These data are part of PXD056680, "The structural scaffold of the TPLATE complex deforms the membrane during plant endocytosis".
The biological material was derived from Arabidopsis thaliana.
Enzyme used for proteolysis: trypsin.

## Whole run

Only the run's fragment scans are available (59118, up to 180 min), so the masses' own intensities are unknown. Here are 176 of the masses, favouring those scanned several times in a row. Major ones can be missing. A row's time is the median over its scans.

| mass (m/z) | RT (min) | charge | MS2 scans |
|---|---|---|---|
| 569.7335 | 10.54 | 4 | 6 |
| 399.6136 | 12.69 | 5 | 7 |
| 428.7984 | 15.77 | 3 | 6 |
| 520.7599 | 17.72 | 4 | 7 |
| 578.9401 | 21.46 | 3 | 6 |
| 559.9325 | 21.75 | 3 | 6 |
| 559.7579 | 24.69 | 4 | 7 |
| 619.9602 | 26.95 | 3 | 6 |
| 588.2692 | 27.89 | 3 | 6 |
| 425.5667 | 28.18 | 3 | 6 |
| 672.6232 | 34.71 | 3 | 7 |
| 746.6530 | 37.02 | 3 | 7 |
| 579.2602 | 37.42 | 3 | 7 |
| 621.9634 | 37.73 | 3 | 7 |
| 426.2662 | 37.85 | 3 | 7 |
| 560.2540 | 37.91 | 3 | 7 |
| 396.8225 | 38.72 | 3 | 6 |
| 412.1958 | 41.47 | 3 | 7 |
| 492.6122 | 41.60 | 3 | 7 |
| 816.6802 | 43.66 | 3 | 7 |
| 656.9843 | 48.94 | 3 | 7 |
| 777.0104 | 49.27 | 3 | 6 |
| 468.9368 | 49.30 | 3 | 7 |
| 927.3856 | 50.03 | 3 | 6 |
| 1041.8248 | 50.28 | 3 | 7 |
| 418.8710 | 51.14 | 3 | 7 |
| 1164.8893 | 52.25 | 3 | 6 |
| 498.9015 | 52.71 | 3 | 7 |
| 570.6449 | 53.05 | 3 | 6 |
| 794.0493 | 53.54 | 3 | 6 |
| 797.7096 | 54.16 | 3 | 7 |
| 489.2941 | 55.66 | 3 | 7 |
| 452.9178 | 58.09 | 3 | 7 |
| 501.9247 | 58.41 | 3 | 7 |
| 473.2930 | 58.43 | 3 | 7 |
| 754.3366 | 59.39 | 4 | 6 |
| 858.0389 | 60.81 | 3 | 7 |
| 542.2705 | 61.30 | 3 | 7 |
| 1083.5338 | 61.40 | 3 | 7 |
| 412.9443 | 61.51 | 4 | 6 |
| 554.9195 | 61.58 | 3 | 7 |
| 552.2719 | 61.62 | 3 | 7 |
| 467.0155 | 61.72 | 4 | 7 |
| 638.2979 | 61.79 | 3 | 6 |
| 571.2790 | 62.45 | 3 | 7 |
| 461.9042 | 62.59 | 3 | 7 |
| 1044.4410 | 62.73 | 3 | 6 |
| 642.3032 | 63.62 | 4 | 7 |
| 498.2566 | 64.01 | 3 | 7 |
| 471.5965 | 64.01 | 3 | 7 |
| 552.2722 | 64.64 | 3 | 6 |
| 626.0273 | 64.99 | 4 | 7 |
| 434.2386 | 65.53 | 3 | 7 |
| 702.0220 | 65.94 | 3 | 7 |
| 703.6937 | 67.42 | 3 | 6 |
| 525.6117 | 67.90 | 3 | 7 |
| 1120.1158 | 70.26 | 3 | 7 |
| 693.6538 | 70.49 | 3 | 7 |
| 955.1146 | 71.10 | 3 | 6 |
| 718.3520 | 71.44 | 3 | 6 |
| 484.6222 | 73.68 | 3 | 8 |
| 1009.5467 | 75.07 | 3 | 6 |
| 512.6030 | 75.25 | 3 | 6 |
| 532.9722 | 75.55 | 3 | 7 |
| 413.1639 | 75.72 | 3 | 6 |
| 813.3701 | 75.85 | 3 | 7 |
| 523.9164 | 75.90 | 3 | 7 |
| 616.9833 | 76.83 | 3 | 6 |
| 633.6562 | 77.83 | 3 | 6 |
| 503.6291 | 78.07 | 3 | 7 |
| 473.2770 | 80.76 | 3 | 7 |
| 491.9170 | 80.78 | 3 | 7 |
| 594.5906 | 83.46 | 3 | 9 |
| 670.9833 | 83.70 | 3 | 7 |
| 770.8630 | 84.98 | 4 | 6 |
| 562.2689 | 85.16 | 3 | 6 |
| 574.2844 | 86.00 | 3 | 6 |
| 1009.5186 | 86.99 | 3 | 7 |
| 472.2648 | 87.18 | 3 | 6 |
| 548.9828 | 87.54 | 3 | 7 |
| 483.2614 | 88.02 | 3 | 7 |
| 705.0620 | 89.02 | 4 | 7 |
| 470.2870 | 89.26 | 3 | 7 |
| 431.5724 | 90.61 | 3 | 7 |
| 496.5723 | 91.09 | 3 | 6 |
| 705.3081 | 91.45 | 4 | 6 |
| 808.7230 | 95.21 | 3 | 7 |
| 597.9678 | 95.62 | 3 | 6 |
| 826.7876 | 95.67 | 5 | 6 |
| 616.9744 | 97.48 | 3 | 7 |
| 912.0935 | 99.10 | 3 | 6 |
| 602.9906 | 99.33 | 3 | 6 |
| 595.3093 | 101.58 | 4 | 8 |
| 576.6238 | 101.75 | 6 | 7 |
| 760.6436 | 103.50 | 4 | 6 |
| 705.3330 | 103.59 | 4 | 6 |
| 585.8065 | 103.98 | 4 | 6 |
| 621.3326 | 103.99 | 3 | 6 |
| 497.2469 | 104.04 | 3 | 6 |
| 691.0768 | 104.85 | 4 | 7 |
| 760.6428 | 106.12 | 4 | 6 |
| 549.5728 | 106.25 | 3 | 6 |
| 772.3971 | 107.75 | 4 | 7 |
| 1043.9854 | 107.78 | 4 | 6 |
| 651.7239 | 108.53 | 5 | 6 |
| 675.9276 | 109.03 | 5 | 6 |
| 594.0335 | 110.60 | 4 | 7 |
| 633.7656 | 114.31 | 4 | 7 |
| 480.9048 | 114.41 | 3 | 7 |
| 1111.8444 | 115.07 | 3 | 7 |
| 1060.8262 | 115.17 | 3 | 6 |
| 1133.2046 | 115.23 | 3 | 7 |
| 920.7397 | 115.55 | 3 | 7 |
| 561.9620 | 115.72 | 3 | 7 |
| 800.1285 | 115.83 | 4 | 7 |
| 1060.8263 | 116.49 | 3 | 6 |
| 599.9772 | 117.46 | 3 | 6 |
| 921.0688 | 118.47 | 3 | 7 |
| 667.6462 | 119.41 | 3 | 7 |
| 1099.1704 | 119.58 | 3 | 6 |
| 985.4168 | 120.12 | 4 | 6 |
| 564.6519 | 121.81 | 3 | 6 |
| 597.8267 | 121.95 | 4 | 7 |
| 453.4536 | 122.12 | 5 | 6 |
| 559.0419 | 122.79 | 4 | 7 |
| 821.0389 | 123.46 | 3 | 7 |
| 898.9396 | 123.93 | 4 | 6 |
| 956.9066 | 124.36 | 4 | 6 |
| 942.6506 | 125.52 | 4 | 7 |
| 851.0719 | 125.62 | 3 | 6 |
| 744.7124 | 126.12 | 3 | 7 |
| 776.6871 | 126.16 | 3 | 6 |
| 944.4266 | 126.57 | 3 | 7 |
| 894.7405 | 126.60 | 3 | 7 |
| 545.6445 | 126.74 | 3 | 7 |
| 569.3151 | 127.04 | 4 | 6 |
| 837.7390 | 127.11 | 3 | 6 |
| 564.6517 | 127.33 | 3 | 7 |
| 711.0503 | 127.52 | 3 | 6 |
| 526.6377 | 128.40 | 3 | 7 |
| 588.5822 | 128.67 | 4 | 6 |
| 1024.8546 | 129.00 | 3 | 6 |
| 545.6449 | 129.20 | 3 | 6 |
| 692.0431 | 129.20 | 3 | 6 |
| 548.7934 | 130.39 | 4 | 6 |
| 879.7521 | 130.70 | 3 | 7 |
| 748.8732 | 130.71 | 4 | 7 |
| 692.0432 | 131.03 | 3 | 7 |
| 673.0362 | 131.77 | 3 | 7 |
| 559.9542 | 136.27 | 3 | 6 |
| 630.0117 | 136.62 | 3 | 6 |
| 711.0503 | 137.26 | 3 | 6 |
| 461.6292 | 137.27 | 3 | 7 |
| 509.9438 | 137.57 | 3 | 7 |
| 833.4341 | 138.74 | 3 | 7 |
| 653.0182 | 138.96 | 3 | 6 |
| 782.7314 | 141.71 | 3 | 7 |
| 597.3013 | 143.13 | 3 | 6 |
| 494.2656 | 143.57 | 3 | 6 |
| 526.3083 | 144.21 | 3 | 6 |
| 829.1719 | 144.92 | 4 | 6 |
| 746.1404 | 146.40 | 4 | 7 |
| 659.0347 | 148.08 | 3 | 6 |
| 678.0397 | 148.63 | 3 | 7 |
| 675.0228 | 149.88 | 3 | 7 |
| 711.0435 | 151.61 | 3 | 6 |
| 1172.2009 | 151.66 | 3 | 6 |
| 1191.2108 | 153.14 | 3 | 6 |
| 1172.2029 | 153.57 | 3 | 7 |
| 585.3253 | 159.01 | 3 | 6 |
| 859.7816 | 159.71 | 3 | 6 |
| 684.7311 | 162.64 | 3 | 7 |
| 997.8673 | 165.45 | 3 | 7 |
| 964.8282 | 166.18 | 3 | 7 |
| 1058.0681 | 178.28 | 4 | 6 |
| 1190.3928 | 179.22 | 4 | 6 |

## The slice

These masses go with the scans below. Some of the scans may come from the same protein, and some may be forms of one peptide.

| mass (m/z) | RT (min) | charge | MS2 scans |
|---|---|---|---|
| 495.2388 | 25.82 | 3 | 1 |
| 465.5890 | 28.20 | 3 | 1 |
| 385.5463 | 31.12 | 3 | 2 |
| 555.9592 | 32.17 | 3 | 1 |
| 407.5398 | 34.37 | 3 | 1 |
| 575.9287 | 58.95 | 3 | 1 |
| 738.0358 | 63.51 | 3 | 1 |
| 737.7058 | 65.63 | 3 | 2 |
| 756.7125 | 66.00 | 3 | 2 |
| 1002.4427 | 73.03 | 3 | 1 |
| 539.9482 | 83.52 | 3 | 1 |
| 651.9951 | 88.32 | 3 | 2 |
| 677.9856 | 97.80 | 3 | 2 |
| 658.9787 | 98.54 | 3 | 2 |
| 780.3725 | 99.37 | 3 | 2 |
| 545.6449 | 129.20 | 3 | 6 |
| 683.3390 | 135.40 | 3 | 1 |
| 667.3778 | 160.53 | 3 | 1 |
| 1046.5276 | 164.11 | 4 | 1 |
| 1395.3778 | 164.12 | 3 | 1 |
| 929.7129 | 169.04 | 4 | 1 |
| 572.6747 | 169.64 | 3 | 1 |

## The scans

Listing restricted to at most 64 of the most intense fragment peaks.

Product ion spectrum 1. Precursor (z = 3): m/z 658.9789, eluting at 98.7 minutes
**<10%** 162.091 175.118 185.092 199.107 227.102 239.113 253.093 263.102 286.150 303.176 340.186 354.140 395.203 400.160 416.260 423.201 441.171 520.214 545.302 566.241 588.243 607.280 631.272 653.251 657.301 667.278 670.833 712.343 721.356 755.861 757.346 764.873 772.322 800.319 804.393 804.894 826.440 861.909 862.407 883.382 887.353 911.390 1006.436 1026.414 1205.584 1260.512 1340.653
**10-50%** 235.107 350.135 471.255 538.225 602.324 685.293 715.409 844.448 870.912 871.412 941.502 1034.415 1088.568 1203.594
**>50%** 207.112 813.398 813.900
Ions assigned: 175.118 (y1), 185.092 (int. PS), 199.107 (int. PE-CO), 207.112 (a2), 227.102 (int. PE), 235.107 (b2), 239.113 (int. TH), 253.093 (int. HD), 263.102 (int. FD), 286.150 (y2-NH3), 303.176 (y2), 340.186 (int. PEL), 350.135 (b3), 354.140 (int. THD), 400.160 (int. HDF), 416.260 (y3), 423.201 (int. PSTH), 441.171 (int. STHD), 471.255 (y8++), 538.225 (int. PSTHD), 545.302 (y4), 566.241 (b10++), 602.324 (y5), 670.833 (y11++), 685.293 (int. PSTHDF), 712.343 (y12-H2O++), 715.409 (y6), 721.356 (y12++), 755.861 (y13-H2O++), 764.873 (y13++), 772.322 (b7), 804.393 (y14-H2O++), 804.894 (y14-H2O++ 13C), 813.398 (y14++), 813.900 (y14++ 13C), 826.440 (y7-H2O), 844.448 (y7), 861.909 (y15-H2O++), 862.407 (y15-NH3++), 870.912 (y15++), 871.412 (y15++ 13C), 887.353 (b8), 941.502 (y8), 1034.415 (b9), 1088.568 (y9), 1203.594 (y10), 1260.512 (b11), 1340.653 (y11)
Possible peptides:
* SFDPSTHDFPELGELQR (prob. 99%)
Source protein: CCR4-NOT transcription complex subunit 11 (AN1_LOCUS22628, A0A654G253)

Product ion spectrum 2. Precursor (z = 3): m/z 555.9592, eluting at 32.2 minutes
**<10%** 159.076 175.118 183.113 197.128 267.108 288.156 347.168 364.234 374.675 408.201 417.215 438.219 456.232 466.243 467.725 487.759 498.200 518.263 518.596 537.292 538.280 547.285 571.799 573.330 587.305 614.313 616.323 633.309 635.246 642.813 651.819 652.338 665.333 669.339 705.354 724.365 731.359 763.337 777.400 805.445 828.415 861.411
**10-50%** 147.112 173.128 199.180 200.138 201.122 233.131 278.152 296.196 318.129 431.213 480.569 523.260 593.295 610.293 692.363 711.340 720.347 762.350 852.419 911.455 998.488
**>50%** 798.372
Ions assigned: 147.112 (y1), 199.180 (a2), 278.152 (y2), 364.234 (b3), 431.213 (b8++), 480.569 (y13+++), 487.759 (b9++), 518.263 (y14+++), 518.596 (y14+++ 13C), 537.292 (b10++), 571.799 (b11-H2O++), 587.305 (y11++), 593.295 (y5), 642.813 (y12-H2O++), 651.819 (y12++), 692.363 (y6), 711.340 (y13-H2O++), 720.347 (y13++), 724.365 (b7), 805.445 (y7), 861.411 (b8)
Possible peptides:
* LLHESSGHIVSVEMK (prob. 99%)
Source protein: Small nuclear ribonucleoprotein SmD3a (SMD3A, Q9S7E6)

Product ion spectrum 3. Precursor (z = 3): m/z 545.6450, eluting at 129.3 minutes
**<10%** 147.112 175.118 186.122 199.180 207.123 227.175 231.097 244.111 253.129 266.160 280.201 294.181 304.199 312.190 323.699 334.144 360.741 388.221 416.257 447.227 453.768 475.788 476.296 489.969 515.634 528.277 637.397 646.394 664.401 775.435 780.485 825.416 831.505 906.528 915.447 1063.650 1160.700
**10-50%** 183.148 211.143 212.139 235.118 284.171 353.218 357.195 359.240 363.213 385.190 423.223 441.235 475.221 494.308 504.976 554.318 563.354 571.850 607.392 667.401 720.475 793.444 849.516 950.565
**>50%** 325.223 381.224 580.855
Ions assigned: no ion series assigned
Possible peptides: unidentified

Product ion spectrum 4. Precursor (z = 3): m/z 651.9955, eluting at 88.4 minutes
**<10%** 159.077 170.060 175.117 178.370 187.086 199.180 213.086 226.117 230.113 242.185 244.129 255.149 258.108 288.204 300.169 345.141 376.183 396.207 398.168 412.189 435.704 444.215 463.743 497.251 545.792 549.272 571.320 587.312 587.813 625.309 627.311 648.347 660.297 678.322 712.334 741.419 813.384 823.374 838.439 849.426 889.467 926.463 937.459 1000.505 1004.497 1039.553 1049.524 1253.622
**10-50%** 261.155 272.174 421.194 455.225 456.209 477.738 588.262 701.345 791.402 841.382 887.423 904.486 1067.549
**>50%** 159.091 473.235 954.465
Ions assigned: 159.091 (imm(W)), 213.086 (int. DP), 244.129 (y2-NH3), 261.155 (y2), 272.174 (int. LW-CO), 300.169 (int. LW), 345.141 (int. QSE), 376.183 (y3), 412.189 (b7-H2O++), 421.194 (b7++), 435.704 (y7-NH3++), 444.215 (y7++), 455.225 (y4-H2O), 456.209 (y4-NH3), 473.235 (y4), 477.738 (b8++), 497.251 (b4), 588.262 (y5), 625.309 (b5), 627.311 (b10++), 678.322 (int. PVHQSE), 701.345 (y6), 712.334 (b6), 813.384 (a7), 823.374 (b7-H2O), 841.382 (b7), 887.423 (y7), 954.465 (b8), 1000.505 (y8), 1039.553 (a9), 1067.549 (b9), 1253.622 (b10)
Possible peptides:
* YPVHQSELLWIDPDNK (prob. 99%)
Source protein: CCR4-NOT transcription complex subunit 11 (AN1_LOCUS22628, A0A654G253)

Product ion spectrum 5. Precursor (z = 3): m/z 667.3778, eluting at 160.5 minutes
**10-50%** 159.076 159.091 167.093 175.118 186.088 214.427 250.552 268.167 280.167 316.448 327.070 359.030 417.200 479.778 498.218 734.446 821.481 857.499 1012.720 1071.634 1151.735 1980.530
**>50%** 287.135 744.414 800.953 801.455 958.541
Ions assigned: 159.076 (b2), 175.118 (y1), 186.088 (int. GQ), 287.135 (b3), 479.778 (y8++), 734.446 (y6), 744.414 (y13++), 800.953 (y14++), 801.455 (y14++ 13C), 821.481 (y7), 857.499 (y15++), 958.541 (y8), 1071.634 (y9)
Possible peptides:
* TGQILSSELIHSVLSFLR (prob. 99%)
Source protein: Transcription regulator (NOT1, F4HVV6)

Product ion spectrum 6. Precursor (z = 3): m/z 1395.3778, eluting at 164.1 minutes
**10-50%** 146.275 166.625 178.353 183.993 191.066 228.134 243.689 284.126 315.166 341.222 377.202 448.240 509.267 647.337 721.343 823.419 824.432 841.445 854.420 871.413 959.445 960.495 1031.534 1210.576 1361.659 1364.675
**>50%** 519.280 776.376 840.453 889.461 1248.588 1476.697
Ions assigned: 228.134 (int. LN), 315.166 (b3), 377.202 (y3), 448.240 (y4), 519.280 (y5), 647.337 (y6), 776.376 (y7), 840.453 (b8), 889.461 (y8), 960.495 (y9), 1031.534 (y10), 1210.576 (b12-NH3), 1248.588 (y12), 1361.659 (y13), 1476.697 (y14)
Possible peptides:
* NSLQGLNISNDALEQIVQLVTNDNLDLGC[+57.0215]AAIEQAATEK isolated at M+1 (prob. 70%)
* NSLQGLNISN[+0.9840]DALEQIVQLVTNDNLDLGC[+57.0215]AAIEQAATEK (prob. 5%)
* anything else (prob. 25%)
The extra dalton could be deamidation or an isotope peak.
Source protein: Transcription regulator (NOT1, F4HVV6), if the peptide is right

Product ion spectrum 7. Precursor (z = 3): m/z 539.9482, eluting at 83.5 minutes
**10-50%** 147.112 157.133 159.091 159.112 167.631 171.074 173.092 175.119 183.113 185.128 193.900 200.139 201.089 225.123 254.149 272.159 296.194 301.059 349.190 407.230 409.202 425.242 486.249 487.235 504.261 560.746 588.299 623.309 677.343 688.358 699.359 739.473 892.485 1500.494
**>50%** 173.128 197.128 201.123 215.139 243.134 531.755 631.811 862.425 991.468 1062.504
Ions assigned: 147.112 (y1), 157.133 (int. LA-CO), 173.092 (int. AE-CO), 185.128 (int. LA), 200.139 (y2-H2O), 201.089 (int. AE), 201.123 (y2-NH3), 215.139 (a2), 225.123 (b2-H2O), 243.134 (b2), 254.149 (int. SLA-H2O), 272.159 (int. SLA), 349.190 (y3), 425.242 (b4-H2O), 486.249 (y4), 487.235 (y8-H2O++), 531.755 (y9++), 588.299 (y10++), 631.811 (y11++), 688.358 (y12++), 699.359 (y6), 862.425 (y7), 991.468 (y8), 1062.504 (y9)
Possible peptides:
* ELLSLAEYNVHMAK (prob. 99%)
Source protein: Transcription regulator (NOT1, F4HVV6)

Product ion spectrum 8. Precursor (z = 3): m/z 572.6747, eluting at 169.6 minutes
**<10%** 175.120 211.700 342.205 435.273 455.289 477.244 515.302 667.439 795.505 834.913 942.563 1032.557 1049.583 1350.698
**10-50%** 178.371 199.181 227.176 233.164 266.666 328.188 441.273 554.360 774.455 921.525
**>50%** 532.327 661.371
Ions assigned: 175.120 (y1), 199.181 (a2), 227.176 (b2), 266.666 (y4++), 328.188 (int. LVD), 342.205 (int. DLL), 435.273 (y3), 441.273 (b4), 515.302 (y4-NH3), 532.327 (y4), 554.360 (b5), 661.371 (y5), 667.439 (b6), 774.455 (y6), 795.505 (b7), 921.525 (y7), 942.563 (b8), 1032.557 (y8-NH3), 1049.583 (y8)
Possible peptides:
* LLVDLLQFLEPFLR (prob. 99%)
Source protein: Transcription regulator (NOT1, F4HVV6)

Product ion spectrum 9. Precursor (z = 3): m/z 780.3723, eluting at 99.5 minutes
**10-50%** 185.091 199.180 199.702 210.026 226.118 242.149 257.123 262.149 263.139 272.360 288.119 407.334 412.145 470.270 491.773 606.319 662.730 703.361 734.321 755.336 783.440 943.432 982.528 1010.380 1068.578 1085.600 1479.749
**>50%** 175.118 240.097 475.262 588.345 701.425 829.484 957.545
Ions assigned: 175.118 (y1), 240.097 (b2-H2O), 242.149 (int. LQ), 257.123 (int. QQ), 262.149 (y2), 412.145 (b4-H2O), 470.270 (y8-H2O++), 475.262 (y4), 588.345 (y5), 701.425 (y6), 829.484 (y7), 957.545 (y8), 1010.380 (b9), 1068.578 (y9-NH3), 1085.600 (y9)
Possible peptides:
* EQDGYSNSEMLQQQILNVSR (prob. 90%)
Source protein: DUF7725 domain-containing protein (Q9FJC2)

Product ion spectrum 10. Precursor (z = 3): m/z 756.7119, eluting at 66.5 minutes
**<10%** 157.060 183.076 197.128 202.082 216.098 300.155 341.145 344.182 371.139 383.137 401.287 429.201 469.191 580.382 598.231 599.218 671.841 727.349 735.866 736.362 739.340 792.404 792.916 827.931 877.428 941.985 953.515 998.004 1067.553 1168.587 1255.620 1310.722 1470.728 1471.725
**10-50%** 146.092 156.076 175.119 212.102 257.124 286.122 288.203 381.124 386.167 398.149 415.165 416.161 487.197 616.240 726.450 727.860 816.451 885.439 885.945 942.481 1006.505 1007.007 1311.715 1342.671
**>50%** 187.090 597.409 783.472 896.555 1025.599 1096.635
Ions assigned: 175.119 (y1), 257.124 (b2), 288.203 (y2), 300.155 (y5-NH3++), 386.167 (b3), 429.201 (int. EIDA), 671.841 (y12++), 727.349 (y13-NH3++), 735.866 (y13++), 736.362 (y13++ 13C), 792.404 (y14++), 816.451 (y7), 827.931 (y15++), 885.439 (y16++), 885.945 (y16++ 13C), 941.985 (y17++), 942.481 (y17++ 13C), 953.515 (y8), 998.004 (y18-NH3++), 1006.505 (y18++), 1007.007 (y18++ 13C), 1067.553 (y9), 1255.620 (y11), 1342.671 (y12), 1470.728 (y13), 1471.725 (y13 13C)
Possible peptides:
* [+57.0215]-AQEIDALQSSTNHSLQAELR (prob. 60%)
* anything else (prob. 40%)
Source protein: DUF7725 domain-containing protein (Q9FJC2), if the peptide is right

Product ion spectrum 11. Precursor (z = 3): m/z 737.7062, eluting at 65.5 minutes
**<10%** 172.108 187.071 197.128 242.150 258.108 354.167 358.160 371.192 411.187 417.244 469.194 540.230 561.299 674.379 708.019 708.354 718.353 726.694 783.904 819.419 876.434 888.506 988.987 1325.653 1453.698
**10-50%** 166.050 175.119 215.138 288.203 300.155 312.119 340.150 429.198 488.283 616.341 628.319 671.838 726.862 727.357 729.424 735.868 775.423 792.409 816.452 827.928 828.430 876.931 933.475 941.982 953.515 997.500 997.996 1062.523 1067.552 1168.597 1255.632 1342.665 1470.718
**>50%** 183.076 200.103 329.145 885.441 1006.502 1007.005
Ions assigned: 172.108 (a2), 175.119 (y1), 183.076 (b2-NH3), 187.071 (int. DA), 200.103 (b2), 242.150 (int. LQ), 258.108 (int. QE), 288.203 (y2), 300.155 (int. IDA), 312.119 (b3-NH3), 329.145 (b3), 340.150 (int. EID-H2O), 358.160 (int. EID), 371.192 (int. QEI), 417.244 (y3), 429.198 (int. EIDA), 488.283 (y4), 540.230 (b5-NH3), 616.341 (y5), 628.319 (y11++), 671.838 (y12++), 726.862 (y13-H2O++), 727.357 (y13-NH3++), 729.424 (y6), 735.868 (y13++), 792.409 (y14++), 816.452 (y7), 819.419 (y15-NH3++), 827.928 (y15++), 828.430 (y15++ 13C), 876.434 (y16-H2O++), 876.931 (y16-NH3++), 885.441 (y16++), 933.475 (y17-NH3++), 941.982 (y17++), 953.515 (y8), 997.500 (y18-H2O++), 997.996 (y18-NH3++), 1006.502 (y18++), 1007.005 (y18++ 13C), 1067.552 (y9), 1168.597 (y10), 1255.632 (y11), 1325.653 (y12-NH3), 1342.665 (y12), 1453.698 (y13-NH3), 1470.718 (y13)
Possible peptides:
* AQEIDALQSSTNHSLQAELR (prob. 99%)
Source protein: DUF7725 domain-containing protein (Q9FJC2)

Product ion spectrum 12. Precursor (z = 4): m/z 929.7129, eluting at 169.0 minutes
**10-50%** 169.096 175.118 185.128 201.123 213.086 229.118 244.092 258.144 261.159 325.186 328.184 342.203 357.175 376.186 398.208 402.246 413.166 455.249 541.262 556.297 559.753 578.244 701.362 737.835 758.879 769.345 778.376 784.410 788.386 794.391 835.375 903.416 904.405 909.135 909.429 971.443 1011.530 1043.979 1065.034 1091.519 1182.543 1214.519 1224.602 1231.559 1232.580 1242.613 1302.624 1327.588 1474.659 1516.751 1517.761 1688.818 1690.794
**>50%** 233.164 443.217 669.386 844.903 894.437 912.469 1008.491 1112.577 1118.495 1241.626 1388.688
Ions assigned: 175.118 (y1), 185.128 (int. IA), 201.123 (int. TV), 229.118 (int. LD), 233.164 (a2), 244.092 (int. QD), 261.159 (b2), 328.184 (int. DLV), 342.203 (int. DLL), 357.175 (int. QDL), 376.186 (b3), 413.166 (int. PGEE), 443.217 (y3), 556.297 (y4), 559.753 (b10++), 578.244 (b5), 669.386 (y5), 737.835 (b14++), 758.879 (y13++), 784.410 (y6), 844.903 (y15++), 894.437 (y16++), 912.469 (y7), 971.443 (b9-H2O), 1008.491 (y18++), 1011.530 (y8), 1065.034 (y19++), 1091.519 (b21-H2O++), 1112.577 (y9), 1118.495 (b10), 1224.602 (y10-NH3), 1241.626 (y10), 1302.624 (b12), 1388.688 (y11), 1474.659 (b14), 1516.751 (y13), 1517.761 (y13 13C)
Possible peptides:
* FLDSDKPGEEIAGDLLDLVGDGAFETVQDLIMHR (prob. 99%)
Source protein: DExH-box ATP-dependent RNA helicase DExH14 (BRR2C, Q9FNQ1)

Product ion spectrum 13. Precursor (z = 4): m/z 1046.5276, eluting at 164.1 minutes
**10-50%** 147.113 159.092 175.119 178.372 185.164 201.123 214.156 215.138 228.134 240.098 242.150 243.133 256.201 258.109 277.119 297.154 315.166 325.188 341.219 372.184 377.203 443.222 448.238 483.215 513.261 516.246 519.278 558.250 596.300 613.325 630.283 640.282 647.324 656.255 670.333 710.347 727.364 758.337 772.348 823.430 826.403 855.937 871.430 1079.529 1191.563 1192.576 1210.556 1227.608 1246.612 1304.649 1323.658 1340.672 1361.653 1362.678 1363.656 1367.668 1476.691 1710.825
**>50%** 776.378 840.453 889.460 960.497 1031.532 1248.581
Ions assigned: 147.113 (y1), 201.123 (int. SL), 214.156 (int. LQ-CO), 215.138 (int. LE-CO), 228.134 (int. LN), 240.098 (int. EQ-H2O), 242.150 (int. LQ), 243.133 (int. LE), 258.109 (int. EQ), 297.154 (b3-H2O), 315.166 (b3), 341.219 (int. LNI), 372.184 (int. QAAT), 377.203 (y3), 443.222 (b4), 448.238 (y4), 483.215 (b5-NH3), 519.278 (y5), 596.300 (b6-NH3), 613.325 (b6), 647.324 (y6), 710.347 (b7-NH3), 727.364 (b7), 776.378 (y7), 823.430 (b8-NH3), 840.453 (b8), 889.460 (y8), 960.497 (y9), 1031.532 (y10), 1191.563 (y11), 1192.576 (y11 13C), 1210.556 (b12-NH3), 1227.608 (b12), 1248.581 (y12), 1323.658 (b13-NH3), 1340.672 (b13), 1361.653 (y13), 1476.691 (y14)
Possible peptides:
* NSLQGLNISNDALEQIVQLVTNDNLDLGC[+57.0215]AAIEQAATEK (prob. 99%)
Source protein: Transcription regulator (NOT1, F4HVV6)

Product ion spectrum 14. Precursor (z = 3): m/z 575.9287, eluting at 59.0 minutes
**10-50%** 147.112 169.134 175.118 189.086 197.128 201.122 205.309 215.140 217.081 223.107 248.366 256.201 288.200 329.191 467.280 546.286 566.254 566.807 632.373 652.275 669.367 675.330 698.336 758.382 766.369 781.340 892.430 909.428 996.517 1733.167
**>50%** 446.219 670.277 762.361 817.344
Ions assigned: 175.118 (y1), 189.086 (int. SE-CO), 217.081 (int. SE), 288.200 (y2), 546.286 (y4), 670.277 (b6), 675.330 (y5), 762.361 (y6), 817.344 (b7), 909.428 (y7)
Possible peptides:
* ERGPDDFFSEEEIR (prob. 99%)
Source protein: Calmodulin-binding protein 60 B (CBP60B, Q9FKL6)

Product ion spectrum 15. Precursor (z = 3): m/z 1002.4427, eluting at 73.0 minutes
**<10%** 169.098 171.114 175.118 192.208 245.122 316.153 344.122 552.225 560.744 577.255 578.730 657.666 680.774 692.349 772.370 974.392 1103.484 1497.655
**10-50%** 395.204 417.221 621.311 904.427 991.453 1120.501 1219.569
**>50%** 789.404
Ions assigned: 169.098 (int. PA), 171.114 (b2), 175.118 (y1), 316.153 (int. SLD), 395.204 (y7++), 417.221 (y3), 560.744 (y10++), 621.311 (y5), 692.349 (y6), 772.370 (y7-NH3), 789.404 (y7), 904.427 (y8), 974.392 (b9-NH3), 991.453 (y9), 1103.484 (y10-NH3), 1120.501 (y10), 1219.569 (y11), 1497.655 (y13)
Possible peptides:
* VAC[+57.0215]NTTNTEESTSLDYVESDPAGFQNR (prob. 90%)
Source protein: Transcription regulator (NOT1, F4HVV6)

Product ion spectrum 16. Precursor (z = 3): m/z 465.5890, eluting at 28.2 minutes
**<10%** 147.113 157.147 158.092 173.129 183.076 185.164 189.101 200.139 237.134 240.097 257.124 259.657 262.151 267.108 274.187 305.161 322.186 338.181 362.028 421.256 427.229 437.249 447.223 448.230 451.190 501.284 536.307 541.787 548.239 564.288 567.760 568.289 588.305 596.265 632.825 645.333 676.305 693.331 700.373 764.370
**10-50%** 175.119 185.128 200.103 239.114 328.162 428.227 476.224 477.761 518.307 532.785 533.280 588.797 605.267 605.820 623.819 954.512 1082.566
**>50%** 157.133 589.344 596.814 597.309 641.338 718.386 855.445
Ions assigned: 157.133 (a2), 158.092 (y1-NH3), 175.119 (y1), 185.128 (b2), 200.103 (int. AQ), 237.134 (int. VH), 239.114 (int. HE-CO), 257.124 (int. QQ), 259.657 (y4++), 267.108 (int. HE), 305.161 (y2-NH3), 322.186 (y2), 328.162 (int. AQQ), 421.256 (y3), 427.229 (int. AQQV), 428.227 (y7++), 477.761 (y8++), 501.284 (y4-NH3), 518.307 (y4), 532.785 (y9-H2O++), 533.280 (y9-NH3++), 541.787 (y9++), 589.344 (y5), 596.814 (y10-H2O++), 597.309 (y10-NH3++), 605.820 (y10++), 632.825 (y11-NH3++), 641.338 (y11++), 700.373 (y6-H2O), 718.386 (y6), 855.445 (y7), 954.512 (y8), 1082.566 (y9)
Possible peptides:
* LAQQVHEAPVFR (prob. 99%)
Source protein: Transcription regulator (NOT1, F4HVV6)

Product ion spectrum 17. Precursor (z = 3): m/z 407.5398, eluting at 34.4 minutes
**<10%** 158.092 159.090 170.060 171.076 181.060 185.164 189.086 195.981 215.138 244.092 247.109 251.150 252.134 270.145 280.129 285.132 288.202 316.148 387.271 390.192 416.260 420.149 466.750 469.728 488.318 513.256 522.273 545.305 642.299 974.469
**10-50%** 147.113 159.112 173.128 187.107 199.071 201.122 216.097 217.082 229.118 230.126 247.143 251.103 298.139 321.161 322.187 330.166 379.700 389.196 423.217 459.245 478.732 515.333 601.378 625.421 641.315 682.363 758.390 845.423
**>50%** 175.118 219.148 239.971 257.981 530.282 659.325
Ions assigned: 158.092 (y1-NH3), 159.112 (int. SV-CO), 175.118 (y1), 187.107 (int. SV), 189.086 (int. ES-CO), 199.071 (int. ES-H2O), 201.122 (int. VE-CO), 217.082 (int. ES), 219.148 (a2), 229.118 (int. VE), 230.126 (y3++), 247.143 (b2), 285.132 (int. HF), 298.139 (int. VES-H2O), 316.148 (int. VES), 321.161 (y5-H2O++), 322.187 (y2), 330.166 (y5++), 379.700 (y6++), 423.217 (y7++), 459.245 (y3), 478.732 (y8-H2O++), 513.256 (y4-NH3), 530.282 (y4), 641.315 (y5-H2O), 642.299 (y5-NH3), 659.325 (y5), 758.390 (y6), 845.423 (y7), 974.469 (y8)
Possible peptides:
* FVESVEAHFR (prob. 99%)
Source protein: Large ribosomal subunit protein uL1c (RPL1, Q9LY66)

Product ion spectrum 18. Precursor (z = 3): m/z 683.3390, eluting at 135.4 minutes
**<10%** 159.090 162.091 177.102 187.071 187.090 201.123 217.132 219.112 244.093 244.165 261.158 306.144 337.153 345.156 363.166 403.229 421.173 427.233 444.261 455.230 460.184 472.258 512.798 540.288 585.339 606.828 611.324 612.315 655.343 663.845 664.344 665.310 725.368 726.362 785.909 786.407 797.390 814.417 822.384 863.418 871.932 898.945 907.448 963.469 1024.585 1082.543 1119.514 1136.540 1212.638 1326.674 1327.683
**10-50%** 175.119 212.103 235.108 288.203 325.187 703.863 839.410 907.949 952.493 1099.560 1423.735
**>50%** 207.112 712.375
Ions assigned: 175.119 (y1), 187.071 (int. AD), 207.112 (a2), 212.103 (int. PN), 219.112 (int. FA), 235.108 (b2), 244.093 (int. ADG), 261.158 (int. LF), 288.203 (y2), 306.144 (b3), 325.187 (int. PNL), 403.229 (y3), 421.173 (b4), 460.184 (b5-H2O), 472.258 (int. FPNL), 540.288 (y4), 585.339 (int. PNLFI), 606.828 (y10++), 611.324 (y5), 663.845 (y11++), 664.344 (y11++ 13C), 703.863 (y12-NH3++), 712.375 (y12++), 725.368 (y6), 785.909 (y13++), 786.407 (y13++ 13C), 814.417 (y14++), 822.384 (y7-NH3), 839.410 (y7), 863.418 (y15-NH3++), 871.932 (y15++), 898.945 (y16-NH3++), 907.448 (y16++), 907.949 (y16++ 13C), 952.493 (y8), 1082.543 (y9-NH3), 1099.560 (y9), 1212.638 (y10), 1423.735 (y12)
Possible peptides:
* SFADGFPNLFINNAHDIR (prob. 99%)
Source protein: Ribose-phosphate pyrophosphokinase 4 (PRS4, Q680A5)

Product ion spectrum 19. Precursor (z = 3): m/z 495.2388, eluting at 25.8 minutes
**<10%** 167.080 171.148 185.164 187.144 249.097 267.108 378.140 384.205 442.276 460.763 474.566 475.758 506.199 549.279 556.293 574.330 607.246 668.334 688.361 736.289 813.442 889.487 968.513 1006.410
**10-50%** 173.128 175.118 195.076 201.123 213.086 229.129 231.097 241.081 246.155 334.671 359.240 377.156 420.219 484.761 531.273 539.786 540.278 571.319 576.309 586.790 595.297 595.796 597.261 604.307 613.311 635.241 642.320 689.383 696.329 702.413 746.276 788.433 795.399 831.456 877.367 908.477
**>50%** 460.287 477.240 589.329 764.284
Ions assigned: 175.118 (y1), 229.129 (y2-NH3), 231.097 (a2), 241.081 (b2-H2O), 246.155 (y2), 249.097 (int. HE-H2O), 267.108 (int. HE), 359.240 (y3), 442.276 (y4-H2O), 460.287 (y4), 475.758 (y8-H2O++), 484.761 (y8++), 539.786 (y9-H2O++), 540.278 (y9-NH3++), 571.319 (y5-H2O), 589.329 (y5), 604.307 (y10-H2O++), 613.311 (y10++), 635.241 (b5-H2O), 702.413 (y6), 764.284 (b6-H2O), 813.442 (y7-H2O), 831.456 (y7), 877.367 (b7-H2O), 968.513 (y8), 1006.410 (b8-H2O)
Possible peptides:
* EEEQHELETLAR (prob. 99%)
Source protein: DExH-box ATP-dependent RNA helicase DExH14 (BRR2C, Q9FNQ1)

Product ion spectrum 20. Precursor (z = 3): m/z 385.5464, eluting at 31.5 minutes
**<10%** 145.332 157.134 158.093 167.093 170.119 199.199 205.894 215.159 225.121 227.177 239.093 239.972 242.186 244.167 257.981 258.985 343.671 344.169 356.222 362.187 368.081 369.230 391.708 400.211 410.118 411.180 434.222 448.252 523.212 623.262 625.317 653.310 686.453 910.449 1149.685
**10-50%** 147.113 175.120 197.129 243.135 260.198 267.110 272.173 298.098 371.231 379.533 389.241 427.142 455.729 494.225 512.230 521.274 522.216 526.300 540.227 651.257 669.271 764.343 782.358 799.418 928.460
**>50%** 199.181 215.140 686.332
Ions assigned: 147.113 (y1), 199.181 (a2), 227.177 (b2), 242.186 (y2-H2O), 260.198 (y2), 343.671 (y5++), 356.222 (b3), 371.231 (y3-H2O), 389.241 (y3), 400.211 (y6++), 411.180 (int. IC[+57.0215]H), 427.142 (int. C[+57.0215]HE), 455.729 (y7-H2O++), 521.274 (y8++), 526.300 (y4), 540.227 (int. EIC[+57.0215]H), 686.332 (y5), 799.418 (y6), 910.449 (y7-H2O), 928.460 (y7)
Possible peptides:
* IIEIC[+57.0215]HELK (prob. 99%)
Source protein: Transcription regulator (NOT1, F4HVV6)

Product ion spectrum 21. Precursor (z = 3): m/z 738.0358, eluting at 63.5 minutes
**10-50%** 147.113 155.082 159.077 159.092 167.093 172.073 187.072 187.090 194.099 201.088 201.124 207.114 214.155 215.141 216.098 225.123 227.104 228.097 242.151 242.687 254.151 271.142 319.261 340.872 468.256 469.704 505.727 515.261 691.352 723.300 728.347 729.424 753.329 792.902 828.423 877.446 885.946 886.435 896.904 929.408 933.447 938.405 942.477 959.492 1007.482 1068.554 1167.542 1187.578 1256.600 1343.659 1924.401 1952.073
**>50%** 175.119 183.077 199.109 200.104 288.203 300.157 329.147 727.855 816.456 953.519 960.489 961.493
Relative to scan 11, this peptide measures about 0.99 Da heavier. Shared peaks include scan 11's b2, b3, y1, y2, y6, y7 and y8. Shifted by that mass, divided by the ion's charge: scan 11's y9 to 1068.554, y12 to 1343.659, y14++ to 792.902, y15++ to 828.423, y16++ to 885.946.
Ions assigned: 159.077 (int. DA-CO), 175.119 (y1), 183.077 (b2-NH3), 187.072 (int. DA), 200.104 (b2), 201.088 (int. AE), 201.124 (int. SL), 214.155 (int. LQ-CO), 216.098 (int. QS), 242.151 (int. LQ), 288.203 (y2), 300.157 (y5-NH3++), 329.147 (b3), 468.256 (y8-H2O++), 727.855 (y13-NH3++), 729.424 (y6), 792.902 (y14++), 816.456 (y7), 828.423 (y15++), 885.946 (y16++), 942.477 (y17++), 953.519 (y8), 1068.554 (y9), 1343.659 (y12)
Possible peptides:
* AQEIDALQSSTN[+0.9840]HSLQAELR (prob. 98%)
Source protein: DUF7725 domain-containing protein (Q9FJC2)

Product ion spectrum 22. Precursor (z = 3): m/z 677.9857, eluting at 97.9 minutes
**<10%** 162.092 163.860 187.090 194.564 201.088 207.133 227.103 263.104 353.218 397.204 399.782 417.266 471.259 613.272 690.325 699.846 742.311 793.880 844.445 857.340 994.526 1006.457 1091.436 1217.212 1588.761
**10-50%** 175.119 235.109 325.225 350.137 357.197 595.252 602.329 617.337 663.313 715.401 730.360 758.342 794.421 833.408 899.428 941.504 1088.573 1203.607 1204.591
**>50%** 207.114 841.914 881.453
Compared with scan 1, this peptide measures about 57.02 Da heavier. Recurring here: that scan's y1, y5, y6, y7, y8, y8++, y9 and y10. Shifted by that mass, divided by the ion's charge: that scan's b9 to 1091.436, y14++ to 841.914, y15++ to 899.428.
Ions assigned: 175.119 (y1), 207.114 (a2), 227.103 (int. PE), 235.109 (b2), 263.104 (int. FD), 350.137 (b3), 471.259 (y8++), 595.252 (int. PSTH[+57.0215]D), 602.329 (y5), 715.401 (y6), 833.408 (y14-NH3++), 841.914 (y14++), 844.445 (y7), 899.428 (y15++), 941.504 (y8), 1088.573 (y9), 1091.436 (b9), 1203.607 (y10)
Possible peptides:
* SFDPSTH[+57.0215]DFPELGELQR (prob. 70%)
* anything else (prob. 30%)
Source protein: CCR4-NOT transcription complex subunit 11 (AN1_LOCUS22628, A0A654G253), if the peptide is right

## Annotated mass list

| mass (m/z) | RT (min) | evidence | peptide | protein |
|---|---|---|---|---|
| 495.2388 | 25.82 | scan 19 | EEEQHELETLAR | BRR2C |
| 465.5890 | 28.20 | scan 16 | LAQQVHEAPVFR | NOT1 |
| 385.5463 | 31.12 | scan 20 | IIEIC[+57.0215]HELK | NOT1 |
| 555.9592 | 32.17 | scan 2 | LLHESSGHIVSVEMK | SMD3A |
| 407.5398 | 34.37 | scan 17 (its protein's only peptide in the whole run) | FVESVEAHFR | RPL1 (rests on one peptide) |
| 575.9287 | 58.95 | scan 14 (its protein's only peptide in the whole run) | ERGPDDFFSEEEIR | CBP60B (rests on one peptide) |
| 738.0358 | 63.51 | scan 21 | AQEIDALQSSTN[+0.9840]HSLQAELR | DUF7725 domain-containing protein (Q9FJC2) |
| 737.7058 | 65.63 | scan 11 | AQEIDALQSSTNHSLQAELR | DUF7725 domain-containing protein (Q9FJC2) |
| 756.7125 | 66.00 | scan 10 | [+57.0215]-AQEIDALQSSTNHSLQAELR (uncertain) | DUF7725 domain-containing protein (Q9FJC2), if the peptide is right |
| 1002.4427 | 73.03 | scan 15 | VAC[+57.0215]NTTNTEESTSLDYVESDPAGFQNR | NOT1 |
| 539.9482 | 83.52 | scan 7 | ELLSLAEYNVHMAK | NOT1 |
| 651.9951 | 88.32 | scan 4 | YPVHQSELLWIDPDNK | CCR4-NOT transcription complex subunit 11 (A0A654G253) |
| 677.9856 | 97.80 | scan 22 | SFDPSTH[+57.0215]DFPELGELQR (uncertain) | CCR4-NOT transcription complex subunit 11 (A0A654G253), if the peptide is right |
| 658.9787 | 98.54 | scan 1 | SFDPSTHDFPELGELQR | CCR4-NOT transcription complex subunit 11 (A0A654G253) |
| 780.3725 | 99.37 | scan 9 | EQDGYSNSEMLQQQILNVSR | DUF7725 domain-containing protein (Q9FJC2) |
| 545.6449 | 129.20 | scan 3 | unassigned | - |
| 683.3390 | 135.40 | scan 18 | SFADGFPNLFINNAHDIR | PRS4 |
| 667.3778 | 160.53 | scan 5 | TGQILSSELIHSVLSFLR | NOT1 |
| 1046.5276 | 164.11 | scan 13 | NSLQGLNISNDALEQIVQLVTNDNLDLGC[+57.0215]AAIEQAATEK | NOT1 |
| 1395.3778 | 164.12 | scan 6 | NSLQGLNISNDALEQIVQLVTNDNLDLGC[+57.0215]AAIEQAATEK isolated at M+1 (uncertain) | NOT1, if the peptide is right |
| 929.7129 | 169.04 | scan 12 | FLDSDKPGEEIAGDLLDLVGDGAFETVQDLIMHR | BRR2C |
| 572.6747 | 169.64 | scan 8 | LLVDLLQFLEPFLR | NOT1 |

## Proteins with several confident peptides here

- Scans 1 and 4: 2 peptides of CCR4-NOT transcription complex subunit 11 (AN1_LOCUS22628, A0A654G253). These scans cover residues 137-153 and 236-251 of its 445 residues. Scan 22 may belong here too.
- Scans 5, 7, 8, 13, 15, 16 and 20: 7 peptides of Transcription regulator (NOT1, F4HVV6). These scans cover residues 199-216, 249-260, 576-584, 1425-1463, 1780-1793, 1880-1906 and 2116-2129 of its 2431 residues. Scan 6 may belong here too.
- Scans 9, 11 and 21: 2 peptides of DUF7725 domain-containing protein (Q9FJC2). These scans cover residues 101-120 and 278-297 of its 720 residues. Scan 10 may belong here too.
- Scans 12 and 19: 2 peptides of DExH-box ATP-dependent RNA helicase DExH14 (BRR2C, Q9FNQ1). These scans cover residues 323-356 and 1058-1069 of its 2157 residues.